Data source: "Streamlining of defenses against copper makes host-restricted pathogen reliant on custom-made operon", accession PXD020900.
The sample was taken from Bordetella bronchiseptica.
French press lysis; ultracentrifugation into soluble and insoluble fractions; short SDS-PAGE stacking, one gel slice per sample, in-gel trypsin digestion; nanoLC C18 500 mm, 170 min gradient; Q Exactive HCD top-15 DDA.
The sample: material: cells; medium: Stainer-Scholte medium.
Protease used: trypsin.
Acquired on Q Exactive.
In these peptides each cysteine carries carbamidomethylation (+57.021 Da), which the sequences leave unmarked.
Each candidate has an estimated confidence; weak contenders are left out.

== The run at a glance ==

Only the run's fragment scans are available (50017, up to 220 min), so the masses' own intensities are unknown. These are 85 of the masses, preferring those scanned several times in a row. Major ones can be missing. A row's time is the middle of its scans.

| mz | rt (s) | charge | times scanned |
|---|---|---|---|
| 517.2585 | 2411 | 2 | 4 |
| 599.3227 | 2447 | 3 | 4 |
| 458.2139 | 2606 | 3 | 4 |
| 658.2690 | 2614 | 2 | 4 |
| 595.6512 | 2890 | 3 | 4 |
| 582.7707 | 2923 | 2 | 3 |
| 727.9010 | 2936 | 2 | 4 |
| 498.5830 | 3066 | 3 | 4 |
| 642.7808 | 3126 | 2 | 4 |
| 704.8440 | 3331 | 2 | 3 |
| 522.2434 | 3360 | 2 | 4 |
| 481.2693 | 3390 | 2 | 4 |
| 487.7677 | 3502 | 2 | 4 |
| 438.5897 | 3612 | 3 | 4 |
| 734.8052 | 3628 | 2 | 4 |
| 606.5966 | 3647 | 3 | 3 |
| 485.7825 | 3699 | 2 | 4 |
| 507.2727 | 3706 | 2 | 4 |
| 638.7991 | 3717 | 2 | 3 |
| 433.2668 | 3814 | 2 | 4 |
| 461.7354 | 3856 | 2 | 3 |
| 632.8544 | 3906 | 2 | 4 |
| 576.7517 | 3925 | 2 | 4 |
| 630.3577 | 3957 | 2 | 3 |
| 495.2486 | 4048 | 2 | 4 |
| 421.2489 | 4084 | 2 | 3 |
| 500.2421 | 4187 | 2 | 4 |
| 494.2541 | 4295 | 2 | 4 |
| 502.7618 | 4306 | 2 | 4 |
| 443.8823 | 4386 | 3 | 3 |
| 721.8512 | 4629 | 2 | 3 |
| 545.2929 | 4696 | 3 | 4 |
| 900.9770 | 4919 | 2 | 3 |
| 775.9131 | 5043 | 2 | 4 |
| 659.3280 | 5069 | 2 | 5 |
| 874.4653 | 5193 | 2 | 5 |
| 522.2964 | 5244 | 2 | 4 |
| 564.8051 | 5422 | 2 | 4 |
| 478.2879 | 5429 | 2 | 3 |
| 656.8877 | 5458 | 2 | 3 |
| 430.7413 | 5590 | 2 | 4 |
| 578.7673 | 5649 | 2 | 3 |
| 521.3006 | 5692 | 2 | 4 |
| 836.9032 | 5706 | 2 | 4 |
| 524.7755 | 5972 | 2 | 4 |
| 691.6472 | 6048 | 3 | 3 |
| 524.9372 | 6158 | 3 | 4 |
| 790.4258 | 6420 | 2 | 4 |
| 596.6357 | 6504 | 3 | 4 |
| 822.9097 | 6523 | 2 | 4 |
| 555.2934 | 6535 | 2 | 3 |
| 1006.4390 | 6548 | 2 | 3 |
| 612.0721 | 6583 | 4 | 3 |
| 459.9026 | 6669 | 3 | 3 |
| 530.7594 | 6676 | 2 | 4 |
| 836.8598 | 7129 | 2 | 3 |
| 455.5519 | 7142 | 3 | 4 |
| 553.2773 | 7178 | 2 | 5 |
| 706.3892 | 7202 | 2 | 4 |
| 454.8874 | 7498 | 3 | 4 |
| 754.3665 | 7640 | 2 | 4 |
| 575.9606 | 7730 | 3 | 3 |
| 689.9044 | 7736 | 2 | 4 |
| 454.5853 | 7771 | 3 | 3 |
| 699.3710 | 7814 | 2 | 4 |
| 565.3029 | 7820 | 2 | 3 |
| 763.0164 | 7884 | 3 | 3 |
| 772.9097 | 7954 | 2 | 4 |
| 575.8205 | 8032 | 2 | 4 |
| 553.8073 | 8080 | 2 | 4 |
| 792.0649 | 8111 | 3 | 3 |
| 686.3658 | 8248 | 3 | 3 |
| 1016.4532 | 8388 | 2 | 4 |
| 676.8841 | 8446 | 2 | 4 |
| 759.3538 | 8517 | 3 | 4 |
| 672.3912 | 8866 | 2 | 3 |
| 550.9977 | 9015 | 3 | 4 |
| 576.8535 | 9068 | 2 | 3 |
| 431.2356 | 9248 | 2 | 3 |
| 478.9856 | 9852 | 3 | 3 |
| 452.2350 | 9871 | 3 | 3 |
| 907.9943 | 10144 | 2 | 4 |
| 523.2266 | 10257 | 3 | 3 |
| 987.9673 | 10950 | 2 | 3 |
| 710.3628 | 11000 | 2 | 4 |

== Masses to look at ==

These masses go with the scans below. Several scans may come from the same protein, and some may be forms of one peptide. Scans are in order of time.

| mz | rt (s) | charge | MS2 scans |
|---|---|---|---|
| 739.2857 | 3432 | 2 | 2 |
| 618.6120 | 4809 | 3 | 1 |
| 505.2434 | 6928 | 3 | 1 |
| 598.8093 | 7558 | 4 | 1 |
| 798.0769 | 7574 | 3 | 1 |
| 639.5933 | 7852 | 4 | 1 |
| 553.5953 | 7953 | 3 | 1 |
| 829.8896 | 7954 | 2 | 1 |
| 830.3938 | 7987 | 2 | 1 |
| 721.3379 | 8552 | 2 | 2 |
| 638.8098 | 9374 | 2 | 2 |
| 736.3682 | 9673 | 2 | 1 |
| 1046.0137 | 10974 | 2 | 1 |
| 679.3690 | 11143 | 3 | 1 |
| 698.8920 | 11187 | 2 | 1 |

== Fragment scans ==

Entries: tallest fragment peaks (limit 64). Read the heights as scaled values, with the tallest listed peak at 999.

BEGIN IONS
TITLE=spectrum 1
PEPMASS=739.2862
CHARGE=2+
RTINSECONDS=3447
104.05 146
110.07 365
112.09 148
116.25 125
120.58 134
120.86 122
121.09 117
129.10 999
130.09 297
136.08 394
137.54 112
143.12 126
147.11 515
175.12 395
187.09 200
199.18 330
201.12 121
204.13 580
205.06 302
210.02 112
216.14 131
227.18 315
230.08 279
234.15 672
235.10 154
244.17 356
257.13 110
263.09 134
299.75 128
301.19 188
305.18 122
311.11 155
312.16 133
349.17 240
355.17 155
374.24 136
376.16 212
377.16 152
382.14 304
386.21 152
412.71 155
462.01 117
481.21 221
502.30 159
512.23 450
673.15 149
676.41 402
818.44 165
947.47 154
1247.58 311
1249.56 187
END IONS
Peak identities: -
First choice: no peptide assigned

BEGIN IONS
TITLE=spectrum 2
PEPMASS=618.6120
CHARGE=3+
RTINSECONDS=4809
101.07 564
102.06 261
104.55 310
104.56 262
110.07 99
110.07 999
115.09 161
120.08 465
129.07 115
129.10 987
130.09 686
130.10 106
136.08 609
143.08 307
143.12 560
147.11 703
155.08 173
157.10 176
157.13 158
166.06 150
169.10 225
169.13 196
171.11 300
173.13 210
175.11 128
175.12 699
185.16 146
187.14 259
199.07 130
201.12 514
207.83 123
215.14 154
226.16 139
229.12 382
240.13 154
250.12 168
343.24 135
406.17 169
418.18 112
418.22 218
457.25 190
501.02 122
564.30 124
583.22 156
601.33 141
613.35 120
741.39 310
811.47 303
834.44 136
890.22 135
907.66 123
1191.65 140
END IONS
Peak identities: -
First choice: unidentified

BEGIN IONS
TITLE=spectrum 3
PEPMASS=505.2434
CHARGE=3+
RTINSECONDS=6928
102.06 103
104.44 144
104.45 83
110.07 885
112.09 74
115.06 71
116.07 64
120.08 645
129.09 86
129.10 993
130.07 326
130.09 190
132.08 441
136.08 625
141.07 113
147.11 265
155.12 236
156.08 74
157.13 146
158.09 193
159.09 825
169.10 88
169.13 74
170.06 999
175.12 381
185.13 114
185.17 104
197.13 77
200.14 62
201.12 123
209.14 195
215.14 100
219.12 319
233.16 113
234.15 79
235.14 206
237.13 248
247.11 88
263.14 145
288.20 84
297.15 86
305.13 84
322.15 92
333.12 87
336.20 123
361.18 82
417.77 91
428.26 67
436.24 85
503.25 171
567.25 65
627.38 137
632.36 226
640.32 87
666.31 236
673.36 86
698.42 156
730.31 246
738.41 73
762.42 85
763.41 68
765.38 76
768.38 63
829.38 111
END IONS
Peak identities: -
First choice: unidentified

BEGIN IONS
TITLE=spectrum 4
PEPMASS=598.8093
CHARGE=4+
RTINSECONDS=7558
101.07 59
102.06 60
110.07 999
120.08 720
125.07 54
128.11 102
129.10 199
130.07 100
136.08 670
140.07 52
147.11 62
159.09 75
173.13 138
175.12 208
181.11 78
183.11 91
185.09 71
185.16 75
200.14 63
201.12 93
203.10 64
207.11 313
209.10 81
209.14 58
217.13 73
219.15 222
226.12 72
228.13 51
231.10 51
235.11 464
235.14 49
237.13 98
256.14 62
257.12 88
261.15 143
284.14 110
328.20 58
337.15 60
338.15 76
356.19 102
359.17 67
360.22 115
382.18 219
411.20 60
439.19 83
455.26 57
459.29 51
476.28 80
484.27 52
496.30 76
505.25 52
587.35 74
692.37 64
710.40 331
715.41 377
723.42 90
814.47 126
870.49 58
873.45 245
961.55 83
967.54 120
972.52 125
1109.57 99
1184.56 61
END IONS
Peak identities: {"102.06": "immonium E", "110.07": "immonium H", "136.08": "immonium Y", "159.09": "immonium W", "173.13": "a2", "175.12": "y1", "183.11": "b2-H2O", "201.12": "b2", "411.20": "b7(2+)", "439.19": "internal TEAH", "476.28": "y4", "692.37": "y6-H2O", "710.40": "y6", "873.45": "y7", "972.52": "y8", "1109.57": "y9", "1184.56": "b10"}
First choice: VTEAHPWVTYVHVYPHTTVR
Confidence: high, 90%
Protein: 8-oxo-dGTP diphosphatase (L490_4251, A0ABR4RJP6)
Likely co-fragmented peptide: YAFVGAGAVVNK, 2+, precursor 598.33. Ions: y1 147.11, b2 235.11, y2 261.15, y3 360.22, b3 382.18, y4 459.29, y6 587.35, y8 715.41, y9 814.47, y10 961.55

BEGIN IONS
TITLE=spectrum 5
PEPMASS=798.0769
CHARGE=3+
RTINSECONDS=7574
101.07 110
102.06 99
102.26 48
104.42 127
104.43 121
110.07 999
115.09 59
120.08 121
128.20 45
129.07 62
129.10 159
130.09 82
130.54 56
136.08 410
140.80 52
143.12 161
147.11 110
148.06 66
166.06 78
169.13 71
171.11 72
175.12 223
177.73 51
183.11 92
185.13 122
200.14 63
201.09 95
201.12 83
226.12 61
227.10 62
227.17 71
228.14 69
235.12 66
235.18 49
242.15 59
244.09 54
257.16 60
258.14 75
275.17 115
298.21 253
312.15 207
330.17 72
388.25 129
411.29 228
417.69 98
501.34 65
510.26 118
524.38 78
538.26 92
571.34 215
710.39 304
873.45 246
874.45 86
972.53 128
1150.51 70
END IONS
Same neutral mass as scan 4, at another charge and at about the same time. The peaks in common include that scan's b2, y1, y6, y7 and y8.
Peak identities: {"102.06": "immonium E", "110.07": "immonium H", "136.08": "immonium Y", "175.12": "y1", "183.11": "b2-H2O", "201.09": "internal EA", "201.12": "b2", "235.12": "internal HP", "257.16": "y2-NH3", "312.15": "b3-H2O", "330.17": "b3", "510.26": "a5", "538.26": "b5", "710.39": "y6", "873.45": "y7", "972.53": "y8"}
First choice: VTEAHPWVTYVHVYPHTTVR
Confidence: high, 90%
Protein: 8-oxo-dGTP diphosphatase (L490_4251, A0ABR4RJP6)

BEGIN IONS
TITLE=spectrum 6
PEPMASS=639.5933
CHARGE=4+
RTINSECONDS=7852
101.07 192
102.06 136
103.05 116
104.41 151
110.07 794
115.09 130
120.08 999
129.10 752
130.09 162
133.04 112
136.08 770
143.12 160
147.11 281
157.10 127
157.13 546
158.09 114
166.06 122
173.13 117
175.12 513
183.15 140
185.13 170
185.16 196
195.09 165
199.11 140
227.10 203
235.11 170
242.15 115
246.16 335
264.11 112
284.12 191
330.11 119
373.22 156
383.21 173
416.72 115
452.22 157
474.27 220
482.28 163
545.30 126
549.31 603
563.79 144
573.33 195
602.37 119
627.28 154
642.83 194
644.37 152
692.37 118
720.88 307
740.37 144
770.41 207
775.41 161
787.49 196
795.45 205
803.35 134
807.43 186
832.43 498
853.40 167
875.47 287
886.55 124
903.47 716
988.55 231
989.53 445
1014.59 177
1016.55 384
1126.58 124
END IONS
Peak identities: {"101.07": "immonium Q", "102.06": "immonium E", "110.07": "immonium H", "158.09": "y1-NH3", "175.12": "y1", "242.15": "internal GAL", "246.16": "y2", "284.12": "internal PEG", "383.21": "y3", "416.72": "b8(2+)", "482.28": "y4", "549.31": "b5", "563.79": "y10(2+)", "642.83": "y12(2+)", "692.37": "y13(2+)", "720.88": "y14(2+)", "770.41": "y15(2+)", "775.41": "b7", "795.45": "y7", "832.43": "b8", "875.47": "a9", "903.47": "b9", "988.55": "a10", "989.53": "y9", "1016.55": "b10", "1126.58": "y10"}
First choice: [Gln->pyro-Glu]-QRPALPEGALVGVSAHGHAEIVHAR
Confidence: very high, 99%
Protein: 8-oxo-dGTP diphosphatase (L490_4251, A0ABR4RJP6)

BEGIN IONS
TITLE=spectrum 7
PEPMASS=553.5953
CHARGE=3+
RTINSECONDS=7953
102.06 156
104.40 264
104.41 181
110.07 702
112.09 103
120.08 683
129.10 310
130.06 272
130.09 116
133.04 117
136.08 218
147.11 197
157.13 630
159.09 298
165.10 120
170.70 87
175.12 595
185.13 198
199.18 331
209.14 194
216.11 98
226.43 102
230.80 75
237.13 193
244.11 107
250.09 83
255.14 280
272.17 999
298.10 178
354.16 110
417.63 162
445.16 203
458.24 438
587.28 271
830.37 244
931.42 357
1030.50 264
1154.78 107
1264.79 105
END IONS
Peak identities: {"102.06": "immonium E", "110.07": "immonium H", "112.09": "immonium R-NH3", "120.08": "immonium F", "133.04": "immonium C(cam)", "157.13": "a2", "159.09": "immonium W", "175.12": "y1", "185.13": "b2", "209.14": "internal HV-CO", "216.11": "internal GW-CO", "237.13": "internal HV", "244.11": "internal GW", "255.14": "y2-NH3", "272.17": "y2", "298.10": "internal CH", "445.16": "internal FCH", "458.24": "y4", "587.28": "y5", "830.37": "y7", "931.42": "y8", "1030.50": "y9"}
First choice: LAFCHVTGWEGEPR
Confidence: very high, 99%
Protein: 8-oxo-dGTP diphosphatase (L490_4251, A0ABR4RJP6)

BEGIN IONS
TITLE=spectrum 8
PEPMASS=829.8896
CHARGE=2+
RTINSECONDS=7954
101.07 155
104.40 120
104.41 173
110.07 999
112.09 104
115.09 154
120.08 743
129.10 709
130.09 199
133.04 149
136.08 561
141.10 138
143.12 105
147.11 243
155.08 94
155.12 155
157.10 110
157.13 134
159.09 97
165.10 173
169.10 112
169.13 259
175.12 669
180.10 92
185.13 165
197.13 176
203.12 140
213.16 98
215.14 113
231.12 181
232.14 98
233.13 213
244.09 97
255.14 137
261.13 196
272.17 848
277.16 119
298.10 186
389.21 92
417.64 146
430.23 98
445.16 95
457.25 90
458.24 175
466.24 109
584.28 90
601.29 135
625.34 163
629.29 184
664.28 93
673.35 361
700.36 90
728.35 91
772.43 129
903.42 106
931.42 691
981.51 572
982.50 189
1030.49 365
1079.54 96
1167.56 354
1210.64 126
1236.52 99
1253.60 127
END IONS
The same neutral mass as scan 7, in a different charge state and at about the same time. The peaks in common include that scan's b2, y1, y2, y4, y8 and y9.
Peak identities: {"110.07": "immonium H", "112.09": "immonium R-NH3", "120.08": "immonium F", "133.04": "immonium C(cam)", "157.13": "a2", "159.09": "immonium W", "175.12": "y1", "185.13": "b2", "255.14": "y2-NH3", "272.17": "y2", "298.10": "internal CH", "445.16": "internal FCH", "458.24": "y4", "584.28": "y10(2+)", "601.29": "a5", "629.29": "b5", "700.36": "a6", "728.35": "b6", "931.42": "y8", "1030.49": "y9", "1167.56": "y10"}
First choice: LAFCHVTGWEGEPR
Confidence: very high, 99%
Protein: 8-oxo-dGTP diphosphatase (L490_4251, A0ABR4RJP6)

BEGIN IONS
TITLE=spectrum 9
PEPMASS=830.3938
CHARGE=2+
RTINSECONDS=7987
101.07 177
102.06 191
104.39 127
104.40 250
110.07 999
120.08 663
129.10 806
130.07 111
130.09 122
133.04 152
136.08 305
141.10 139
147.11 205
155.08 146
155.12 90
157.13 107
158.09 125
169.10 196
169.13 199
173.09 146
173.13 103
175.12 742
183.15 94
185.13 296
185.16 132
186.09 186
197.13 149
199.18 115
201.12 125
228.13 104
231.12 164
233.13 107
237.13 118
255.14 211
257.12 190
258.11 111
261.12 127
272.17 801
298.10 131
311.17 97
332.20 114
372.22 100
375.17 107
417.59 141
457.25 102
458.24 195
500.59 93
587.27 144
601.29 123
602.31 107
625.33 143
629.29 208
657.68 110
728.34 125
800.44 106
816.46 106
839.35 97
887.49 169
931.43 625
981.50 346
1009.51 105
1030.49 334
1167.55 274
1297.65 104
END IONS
Peak identities: {"102.06": "immonium E", "110.07": "immonium H", "120.08": "immonium F", "133.04": "immonium C(cam)", "157.13": "a2", "158.09": "y1-NH3", "173.13": "internal VT-CO", "175.12": "y1", "185.13": "b2", "201.12": "internal VT", "237.13": "internal HV", "255.14": "y2-NH3", "272.17": "y2", "298.10": "internal CH", "332.20": "b3", "458.24": "y4", "587.27": "y5", "601.29": "b10(2+)", "629.29": "b5", "728.34": "b6", "931.43": "y8", "1030.49": "y9", "1167.55": "y10"}
First choice: LAFCHVTGWEGEPR isolated at M+1
Confidence: very high, 99%
Protein: 8-oxo-dGTP diphosphatase (L490_4251, A0ABR4RJP6)

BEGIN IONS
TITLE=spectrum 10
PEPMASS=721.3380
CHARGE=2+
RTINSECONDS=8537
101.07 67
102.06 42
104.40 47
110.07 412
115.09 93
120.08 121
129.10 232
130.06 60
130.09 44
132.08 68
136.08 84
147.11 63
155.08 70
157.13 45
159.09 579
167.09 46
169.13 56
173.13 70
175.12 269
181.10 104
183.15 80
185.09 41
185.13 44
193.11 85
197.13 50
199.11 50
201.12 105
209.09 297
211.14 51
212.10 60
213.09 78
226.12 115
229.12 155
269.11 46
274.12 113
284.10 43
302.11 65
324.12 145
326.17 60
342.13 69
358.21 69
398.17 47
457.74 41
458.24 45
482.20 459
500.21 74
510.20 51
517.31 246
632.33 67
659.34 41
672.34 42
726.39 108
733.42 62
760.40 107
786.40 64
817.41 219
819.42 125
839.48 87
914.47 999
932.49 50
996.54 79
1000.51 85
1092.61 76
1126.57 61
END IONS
Peak identities: {"102.06": "a1", "155.08": "internal PG", "159.09": "immonium W", "173.13": "internal SL-CO", "175.12": "y1", "185.09": "internal PD-CO", "199.11": "a2", "201.12": "internal SL", "209.09": "b2-H2O", "212.10": "internal PGG", "213.09": "internal PD", "274.12": "internal DW-CO", "302.11": "internal DW", "324.12": "b3-H2O", "342.13": "b3", "358.21": "y3-NH3", "398.17": "internal PGGAD", "457.74": "y10(2+)", "458.24": "y10(2+) isotope", "510.20": "b4-H2O", "517.31": "y5", "632.33": "y6", "760.40": "y8", "817.41": "y9", "914.47": "y10"}
First choice: EPDWPGGADAASLR
Confidence: very high, 99%
Protein: 8-oxo-dGTP diphosphatase (L490_4251, A0ABR4RJP6)

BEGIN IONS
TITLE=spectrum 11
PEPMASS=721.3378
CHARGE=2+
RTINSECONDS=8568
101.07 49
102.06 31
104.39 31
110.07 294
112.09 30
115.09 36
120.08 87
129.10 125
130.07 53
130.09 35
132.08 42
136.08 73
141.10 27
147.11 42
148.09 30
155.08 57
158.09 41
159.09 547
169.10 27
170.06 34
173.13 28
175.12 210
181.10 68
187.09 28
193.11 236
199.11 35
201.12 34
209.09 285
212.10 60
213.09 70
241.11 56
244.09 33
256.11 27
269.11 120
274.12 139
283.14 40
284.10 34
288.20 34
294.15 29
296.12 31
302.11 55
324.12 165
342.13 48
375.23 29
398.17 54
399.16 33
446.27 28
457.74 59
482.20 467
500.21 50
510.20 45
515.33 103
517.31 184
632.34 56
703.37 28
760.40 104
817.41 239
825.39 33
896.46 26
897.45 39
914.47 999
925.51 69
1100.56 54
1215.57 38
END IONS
Same precursor as scan 10. The peaks in common include scan 10's b3, y1, y5, y6, y8, y9, y10 and y10(2+).
Peak identities: {"102.06": "a1", "112.09": "immonium R-NH3", "155.08": "internal PG", "158.09": "y1-NH3", "159.09": "immonium W", "173.13": "internal SL-CO", "175.12": "y1", "199.11": "a2", "201.12": "internal SL", "209.09": "b2-H2O", "212.10": "internal PGG", "213.09": "internal PD", "244.09": "internal GAD", "274.12": "internal DW-CO", "283.14": "internal PGGA", "288.20": "y2", "302.11": "internal DW", "324.12": "b3-H2O", "342.13": "b3", "375.23": "y3", "398.17": "internal PGGAD", "399.16": "internal PDW", "446.27": "y4", "457.74": "y10(2+)", "510.20": "b4-H2O", "517.31": "y5", "632.34": "y6", "703.37": "y7", "760.40": "y8", "817.41": "y9", "896.46": "y10-H2O", "897.45": "y10-NH3", "914.47": "y10", "1100.56": "y11", "1215.57": "y12"}
First choice: EPDWPGGADAASLR
Confidence: very high, 99%
Protein: 8-oxo-dGTP diphosphatase (L490_4251, A0ABR4RJP6)

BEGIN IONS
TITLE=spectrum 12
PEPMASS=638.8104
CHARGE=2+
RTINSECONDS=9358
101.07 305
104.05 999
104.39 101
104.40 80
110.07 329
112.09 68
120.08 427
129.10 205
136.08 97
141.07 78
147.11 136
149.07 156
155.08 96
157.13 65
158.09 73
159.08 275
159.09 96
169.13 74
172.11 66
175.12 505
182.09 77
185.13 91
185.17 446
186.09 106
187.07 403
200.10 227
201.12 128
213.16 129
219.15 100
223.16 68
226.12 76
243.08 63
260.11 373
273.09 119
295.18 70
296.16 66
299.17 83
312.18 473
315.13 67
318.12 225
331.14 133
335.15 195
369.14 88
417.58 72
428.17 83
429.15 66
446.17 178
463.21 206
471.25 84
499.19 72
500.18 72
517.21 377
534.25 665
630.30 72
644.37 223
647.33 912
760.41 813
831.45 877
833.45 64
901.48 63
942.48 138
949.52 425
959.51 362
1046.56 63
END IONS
Peak identities: {"101.07": "immonium Q", "104.05": "immonium M", "112.09": "immonium R-NH3", "157.13": "internal AI-CO", "158.09": "y1-NH3", "159.08": "a2", "172.11": "internal QA-CO", "175.12": "y1", "185.13": "internal AI", "187.07": "b2", "200.10": "internal QA", "260.11": "internal MQ", "331.14": "internal AMQ", "335.15": "y2", "446.17": "b4", "463.21": "y3", "499.19": "b5-H2O", "500.18": "b5-NH3", "517.21": "b5", "534.25": "y4", "630.30": "b6", "647.33": "y5", "760.41": "y6", "831.45": "y7", "942.48": "b9", "959.51": "y8"}
First choice: DAMQAILAQCR
Confidence: very high, 99%
Protein: 8-oxo-dGTP diphosphatase (L490_4251, A0ABR4RJP6)

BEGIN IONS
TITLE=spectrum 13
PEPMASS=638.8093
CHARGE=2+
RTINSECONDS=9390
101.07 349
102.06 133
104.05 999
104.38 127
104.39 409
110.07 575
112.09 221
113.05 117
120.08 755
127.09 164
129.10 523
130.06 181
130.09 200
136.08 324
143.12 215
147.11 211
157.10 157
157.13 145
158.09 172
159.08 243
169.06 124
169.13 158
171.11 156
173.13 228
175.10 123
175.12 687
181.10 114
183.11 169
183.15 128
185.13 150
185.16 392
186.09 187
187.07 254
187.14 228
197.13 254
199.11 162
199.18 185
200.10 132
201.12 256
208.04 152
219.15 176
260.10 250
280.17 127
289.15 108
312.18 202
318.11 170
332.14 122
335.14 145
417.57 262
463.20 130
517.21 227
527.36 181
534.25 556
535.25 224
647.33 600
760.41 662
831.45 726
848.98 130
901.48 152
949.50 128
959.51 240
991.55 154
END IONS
Same precursor as scan 12. The peaks in common include scan 12's b5, y1, y3, y4, y5, y6, y7 and y8.
Peak identities: {"101.07": "immonium Q", "104.05": "immonium M", "112.09": "immonium R-NH3", "158.09": "y1-NH3", "159.08": "a2", "169.06": "b2-H2O", "175.12": "y1", "187.07": "b2", "318.11": "b3", "463.20": "y3", "517.21": "b5", "534.25": "y4", "647.33": "y5", "760.41": "y6", "831.45": "y7", "959.51": "y8"}
First choice: DAMQAILAQCR
Confidence: very high, 99%
Protein: 8-oxo-dGTP diphosphatase (L490_4251, A0ABR4RJP6)

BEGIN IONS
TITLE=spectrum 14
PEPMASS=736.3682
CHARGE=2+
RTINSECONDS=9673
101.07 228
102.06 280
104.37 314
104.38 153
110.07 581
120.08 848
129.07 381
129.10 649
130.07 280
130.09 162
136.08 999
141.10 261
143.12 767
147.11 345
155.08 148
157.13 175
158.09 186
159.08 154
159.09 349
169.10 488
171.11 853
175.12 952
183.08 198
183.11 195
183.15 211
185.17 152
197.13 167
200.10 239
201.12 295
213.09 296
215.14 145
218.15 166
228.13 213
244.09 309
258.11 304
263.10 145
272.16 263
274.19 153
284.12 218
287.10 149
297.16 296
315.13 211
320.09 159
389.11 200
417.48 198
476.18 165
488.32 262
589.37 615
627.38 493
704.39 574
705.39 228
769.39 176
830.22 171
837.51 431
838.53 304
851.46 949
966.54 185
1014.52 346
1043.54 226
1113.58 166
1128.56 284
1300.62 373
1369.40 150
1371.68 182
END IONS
Peak identities: -
First choice: unidentified

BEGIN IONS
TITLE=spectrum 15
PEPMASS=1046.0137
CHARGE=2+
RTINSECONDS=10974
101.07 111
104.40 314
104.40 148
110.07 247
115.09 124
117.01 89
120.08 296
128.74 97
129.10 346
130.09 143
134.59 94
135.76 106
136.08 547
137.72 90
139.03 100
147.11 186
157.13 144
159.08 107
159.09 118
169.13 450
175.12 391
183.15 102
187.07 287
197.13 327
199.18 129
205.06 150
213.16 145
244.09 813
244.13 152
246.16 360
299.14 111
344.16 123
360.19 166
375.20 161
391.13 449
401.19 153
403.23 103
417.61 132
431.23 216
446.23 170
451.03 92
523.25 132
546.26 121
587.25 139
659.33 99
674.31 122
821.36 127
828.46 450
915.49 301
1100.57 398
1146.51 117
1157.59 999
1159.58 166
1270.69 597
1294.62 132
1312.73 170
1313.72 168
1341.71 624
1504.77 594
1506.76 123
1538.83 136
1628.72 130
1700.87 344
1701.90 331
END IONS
Peak identities: {"101.07": "immonium Q", "136.08": "immonium Y", "159.08": "a2", "169.13": "internal PV-CO", "175.12": "y1", "187.07": "b2", "197.13": "internal PV", "205.06": "internal GM[Oxidation]", "244.09": "b3", "246.16": "y2", "360.19": "internal PVY", "375.20": "y3", "391.13": "b4", "401.19": "internal GM[Oxidation]PV", "431.23": "internal PVYA", "446.23": "y4", "523.25": "b6-CH4SO", "587.25": "b6", "821.36": "b8", "828.46": "y8", "915.49": "y9", "1100.57": "y11", "1157.59": "y12", "1270.69": "y13", "1341.71": "y14", "1504.77": "y15", "1700.87": "y17"}
First choice: DAGM[Oxidation]PVYALGGQSPATLAEAR
Confidence: very high, 99%
Protein: 8-oxo-dGTP diphosphatase (L490_4251, A0ABR4RJP6)

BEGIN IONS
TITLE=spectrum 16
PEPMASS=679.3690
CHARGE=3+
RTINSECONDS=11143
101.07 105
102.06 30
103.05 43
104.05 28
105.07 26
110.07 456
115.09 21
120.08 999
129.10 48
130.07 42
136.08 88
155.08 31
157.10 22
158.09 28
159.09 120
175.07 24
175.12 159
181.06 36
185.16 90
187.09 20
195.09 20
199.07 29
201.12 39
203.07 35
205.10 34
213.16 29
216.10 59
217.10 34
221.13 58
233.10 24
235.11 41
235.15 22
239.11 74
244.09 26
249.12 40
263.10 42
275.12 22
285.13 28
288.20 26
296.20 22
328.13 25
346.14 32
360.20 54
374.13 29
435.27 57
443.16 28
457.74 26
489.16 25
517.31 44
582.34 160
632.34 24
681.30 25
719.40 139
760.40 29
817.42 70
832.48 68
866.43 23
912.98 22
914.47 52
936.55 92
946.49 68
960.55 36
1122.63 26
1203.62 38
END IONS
Compared with scan 10, this peptide measures about 594.42 Da heavier. Recurring here: that scan's y1, y5, y6, y8, y9, y10 and y10(2+). Shifted by that mass: that scan's b3 to 936.55 (b8 here).
Peak identities: {"102.06": "immonium E", "158.09": "y1-NH3", "159.09": "immonium W", "175.12": "y1", "185.16": "a2", "213.16": "b2", "288.20": "y2", "457.74": "y10(2+)", "517.31": "y5", "632.34": "y6", "760.40": "y8", "817.42": "y9", "866.43": "b17-NH3(2+)", "914.47": "y10", "936.55": "b8", "1122.63": "b9"}
First choice: LVLLREPDWPGGADAASLR
Confidence: very high, 99%
Protein: 8-oxo-dGTP diphosphatase (L490_4251, A0ABR4RJP6)

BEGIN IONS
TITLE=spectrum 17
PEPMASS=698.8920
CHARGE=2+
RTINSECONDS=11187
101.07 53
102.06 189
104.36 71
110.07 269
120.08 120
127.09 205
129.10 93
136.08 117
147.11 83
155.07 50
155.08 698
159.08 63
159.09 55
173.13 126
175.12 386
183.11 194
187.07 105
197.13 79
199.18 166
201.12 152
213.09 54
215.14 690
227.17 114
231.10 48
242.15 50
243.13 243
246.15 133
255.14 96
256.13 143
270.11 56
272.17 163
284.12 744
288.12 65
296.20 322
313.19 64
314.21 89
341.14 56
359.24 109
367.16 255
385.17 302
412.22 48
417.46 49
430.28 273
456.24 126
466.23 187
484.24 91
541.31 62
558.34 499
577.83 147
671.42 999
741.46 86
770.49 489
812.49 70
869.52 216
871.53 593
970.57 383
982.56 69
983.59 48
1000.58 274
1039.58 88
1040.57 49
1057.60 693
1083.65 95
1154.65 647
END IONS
Peak identities: {"101.07": "immonium Q", "102.06": "immonium E", "127.09": "internal PG-CO", "155.08": "internal PG", "159.08": "internal GE-CO", "173.13": "internal TV-CO", "175.12": "y1", "183.11": "internal TV-H2O", "187.07": "internal GE", "201.12": "internal TV", "213.09": "internal ET-H2O", "215.14": "a2", "231.10": "internal ET", "242.15": "internal LQ", "243.13": "b2", "246.15": "y2", "270.11": "internal GET-H2O", "284.12": "internal EPG", "288.12": "internal GET", "296.20": "internal TVL-H2O", "313.19": "internal LQA", "314.21": "internal TVL", "359.24": "y3", "385.17": "internal PGET", "430.28": "y4", "484.24": "internal PGETV", "541.31": "y5-NH3", "558.34": "y5", "577.83": "y11(2+)", "671.42": "y6", "770.49": "y7", "871.53": "y8", "982.56": "y9-H2O", "1000.58": "y9", "1039.58": "y10-H2O", "1040.57": "y10-NH3", "1057.60": "y10", "1154.65": "y11"}
First choice: LEPGETVLQALAR
Confidence: very high, 99%
Protein: 8-oxo-dGTP diphosphatase (L490_4251, A0ABR4RJP6)

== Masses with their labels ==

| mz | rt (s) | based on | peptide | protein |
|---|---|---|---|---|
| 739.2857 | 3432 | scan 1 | no label | - |
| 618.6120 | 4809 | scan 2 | no label | - |
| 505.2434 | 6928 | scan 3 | no label | - |
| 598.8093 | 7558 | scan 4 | VTEAHPWVTYVHVYPHTTVR | 8-oxo-dGTP diphosphatase (A0ABR4RJP6) |
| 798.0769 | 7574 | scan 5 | VTEAHPWVTYVHVYPHTTVR | 8-oxo-dGTP diphosphatase (A0ABR4RJP6) |
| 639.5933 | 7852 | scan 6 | [Gln->pyro-Glu]-QRPALPEGALVGVSAHGHAEIVHAR | 8-oxo-dGTP diphosphatase (A0ABR4RJP6) |
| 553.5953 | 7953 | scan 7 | LAFCHVTGWEGEPR | 8-oxo-dGTP diphosphatase (A0ABR4RJP6) |
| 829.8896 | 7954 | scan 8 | LAFCHVTGWEGEPR | 8-oxo-dGTP diphosphatase (A0ABR4RJP6) |
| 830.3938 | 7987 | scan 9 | LAFCHVTGWEGEPR isolated at M+1 | 8-oxo-dGTP diphosphatase (A0ABR4RJP6) |
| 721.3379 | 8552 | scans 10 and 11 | EPDWPGGADAASLR | 8-oxo-dGTP diphosphatase (A0ABR4RJP6) |
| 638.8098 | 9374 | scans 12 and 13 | DAMQAILAQCR | 8-oxo-dGTP diphosphatase (A0ABR4RJP6) |
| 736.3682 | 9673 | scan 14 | no label | - |
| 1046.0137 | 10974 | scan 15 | DAGM[Oxidation]PVYALGGQSPATLAEAR | 8-oxo-dGTP diphosphatase (A0ABR4RJP6) |
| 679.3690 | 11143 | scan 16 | LVLLREPDWPGGADAASLR | 8-oxo-dGTP diphosphatase (A0ABR4RJP6) |
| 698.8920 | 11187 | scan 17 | LEPGETVLQALAR | 8-oxo-dGTP diphosphatase (A0ABR4RJP6) |

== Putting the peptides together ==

- Scans 4, 5, 6, 7, 8, 9, 10, 11, 12, 13, 15, 16 and 17: 8 peptides of 8-oxo-dGTP diphosphatase (L490_4251, A0ABR4RJP6). These scans cover residues 42-54, 64-97, 163-192, 227-251 and 286-306 of its 320 residues.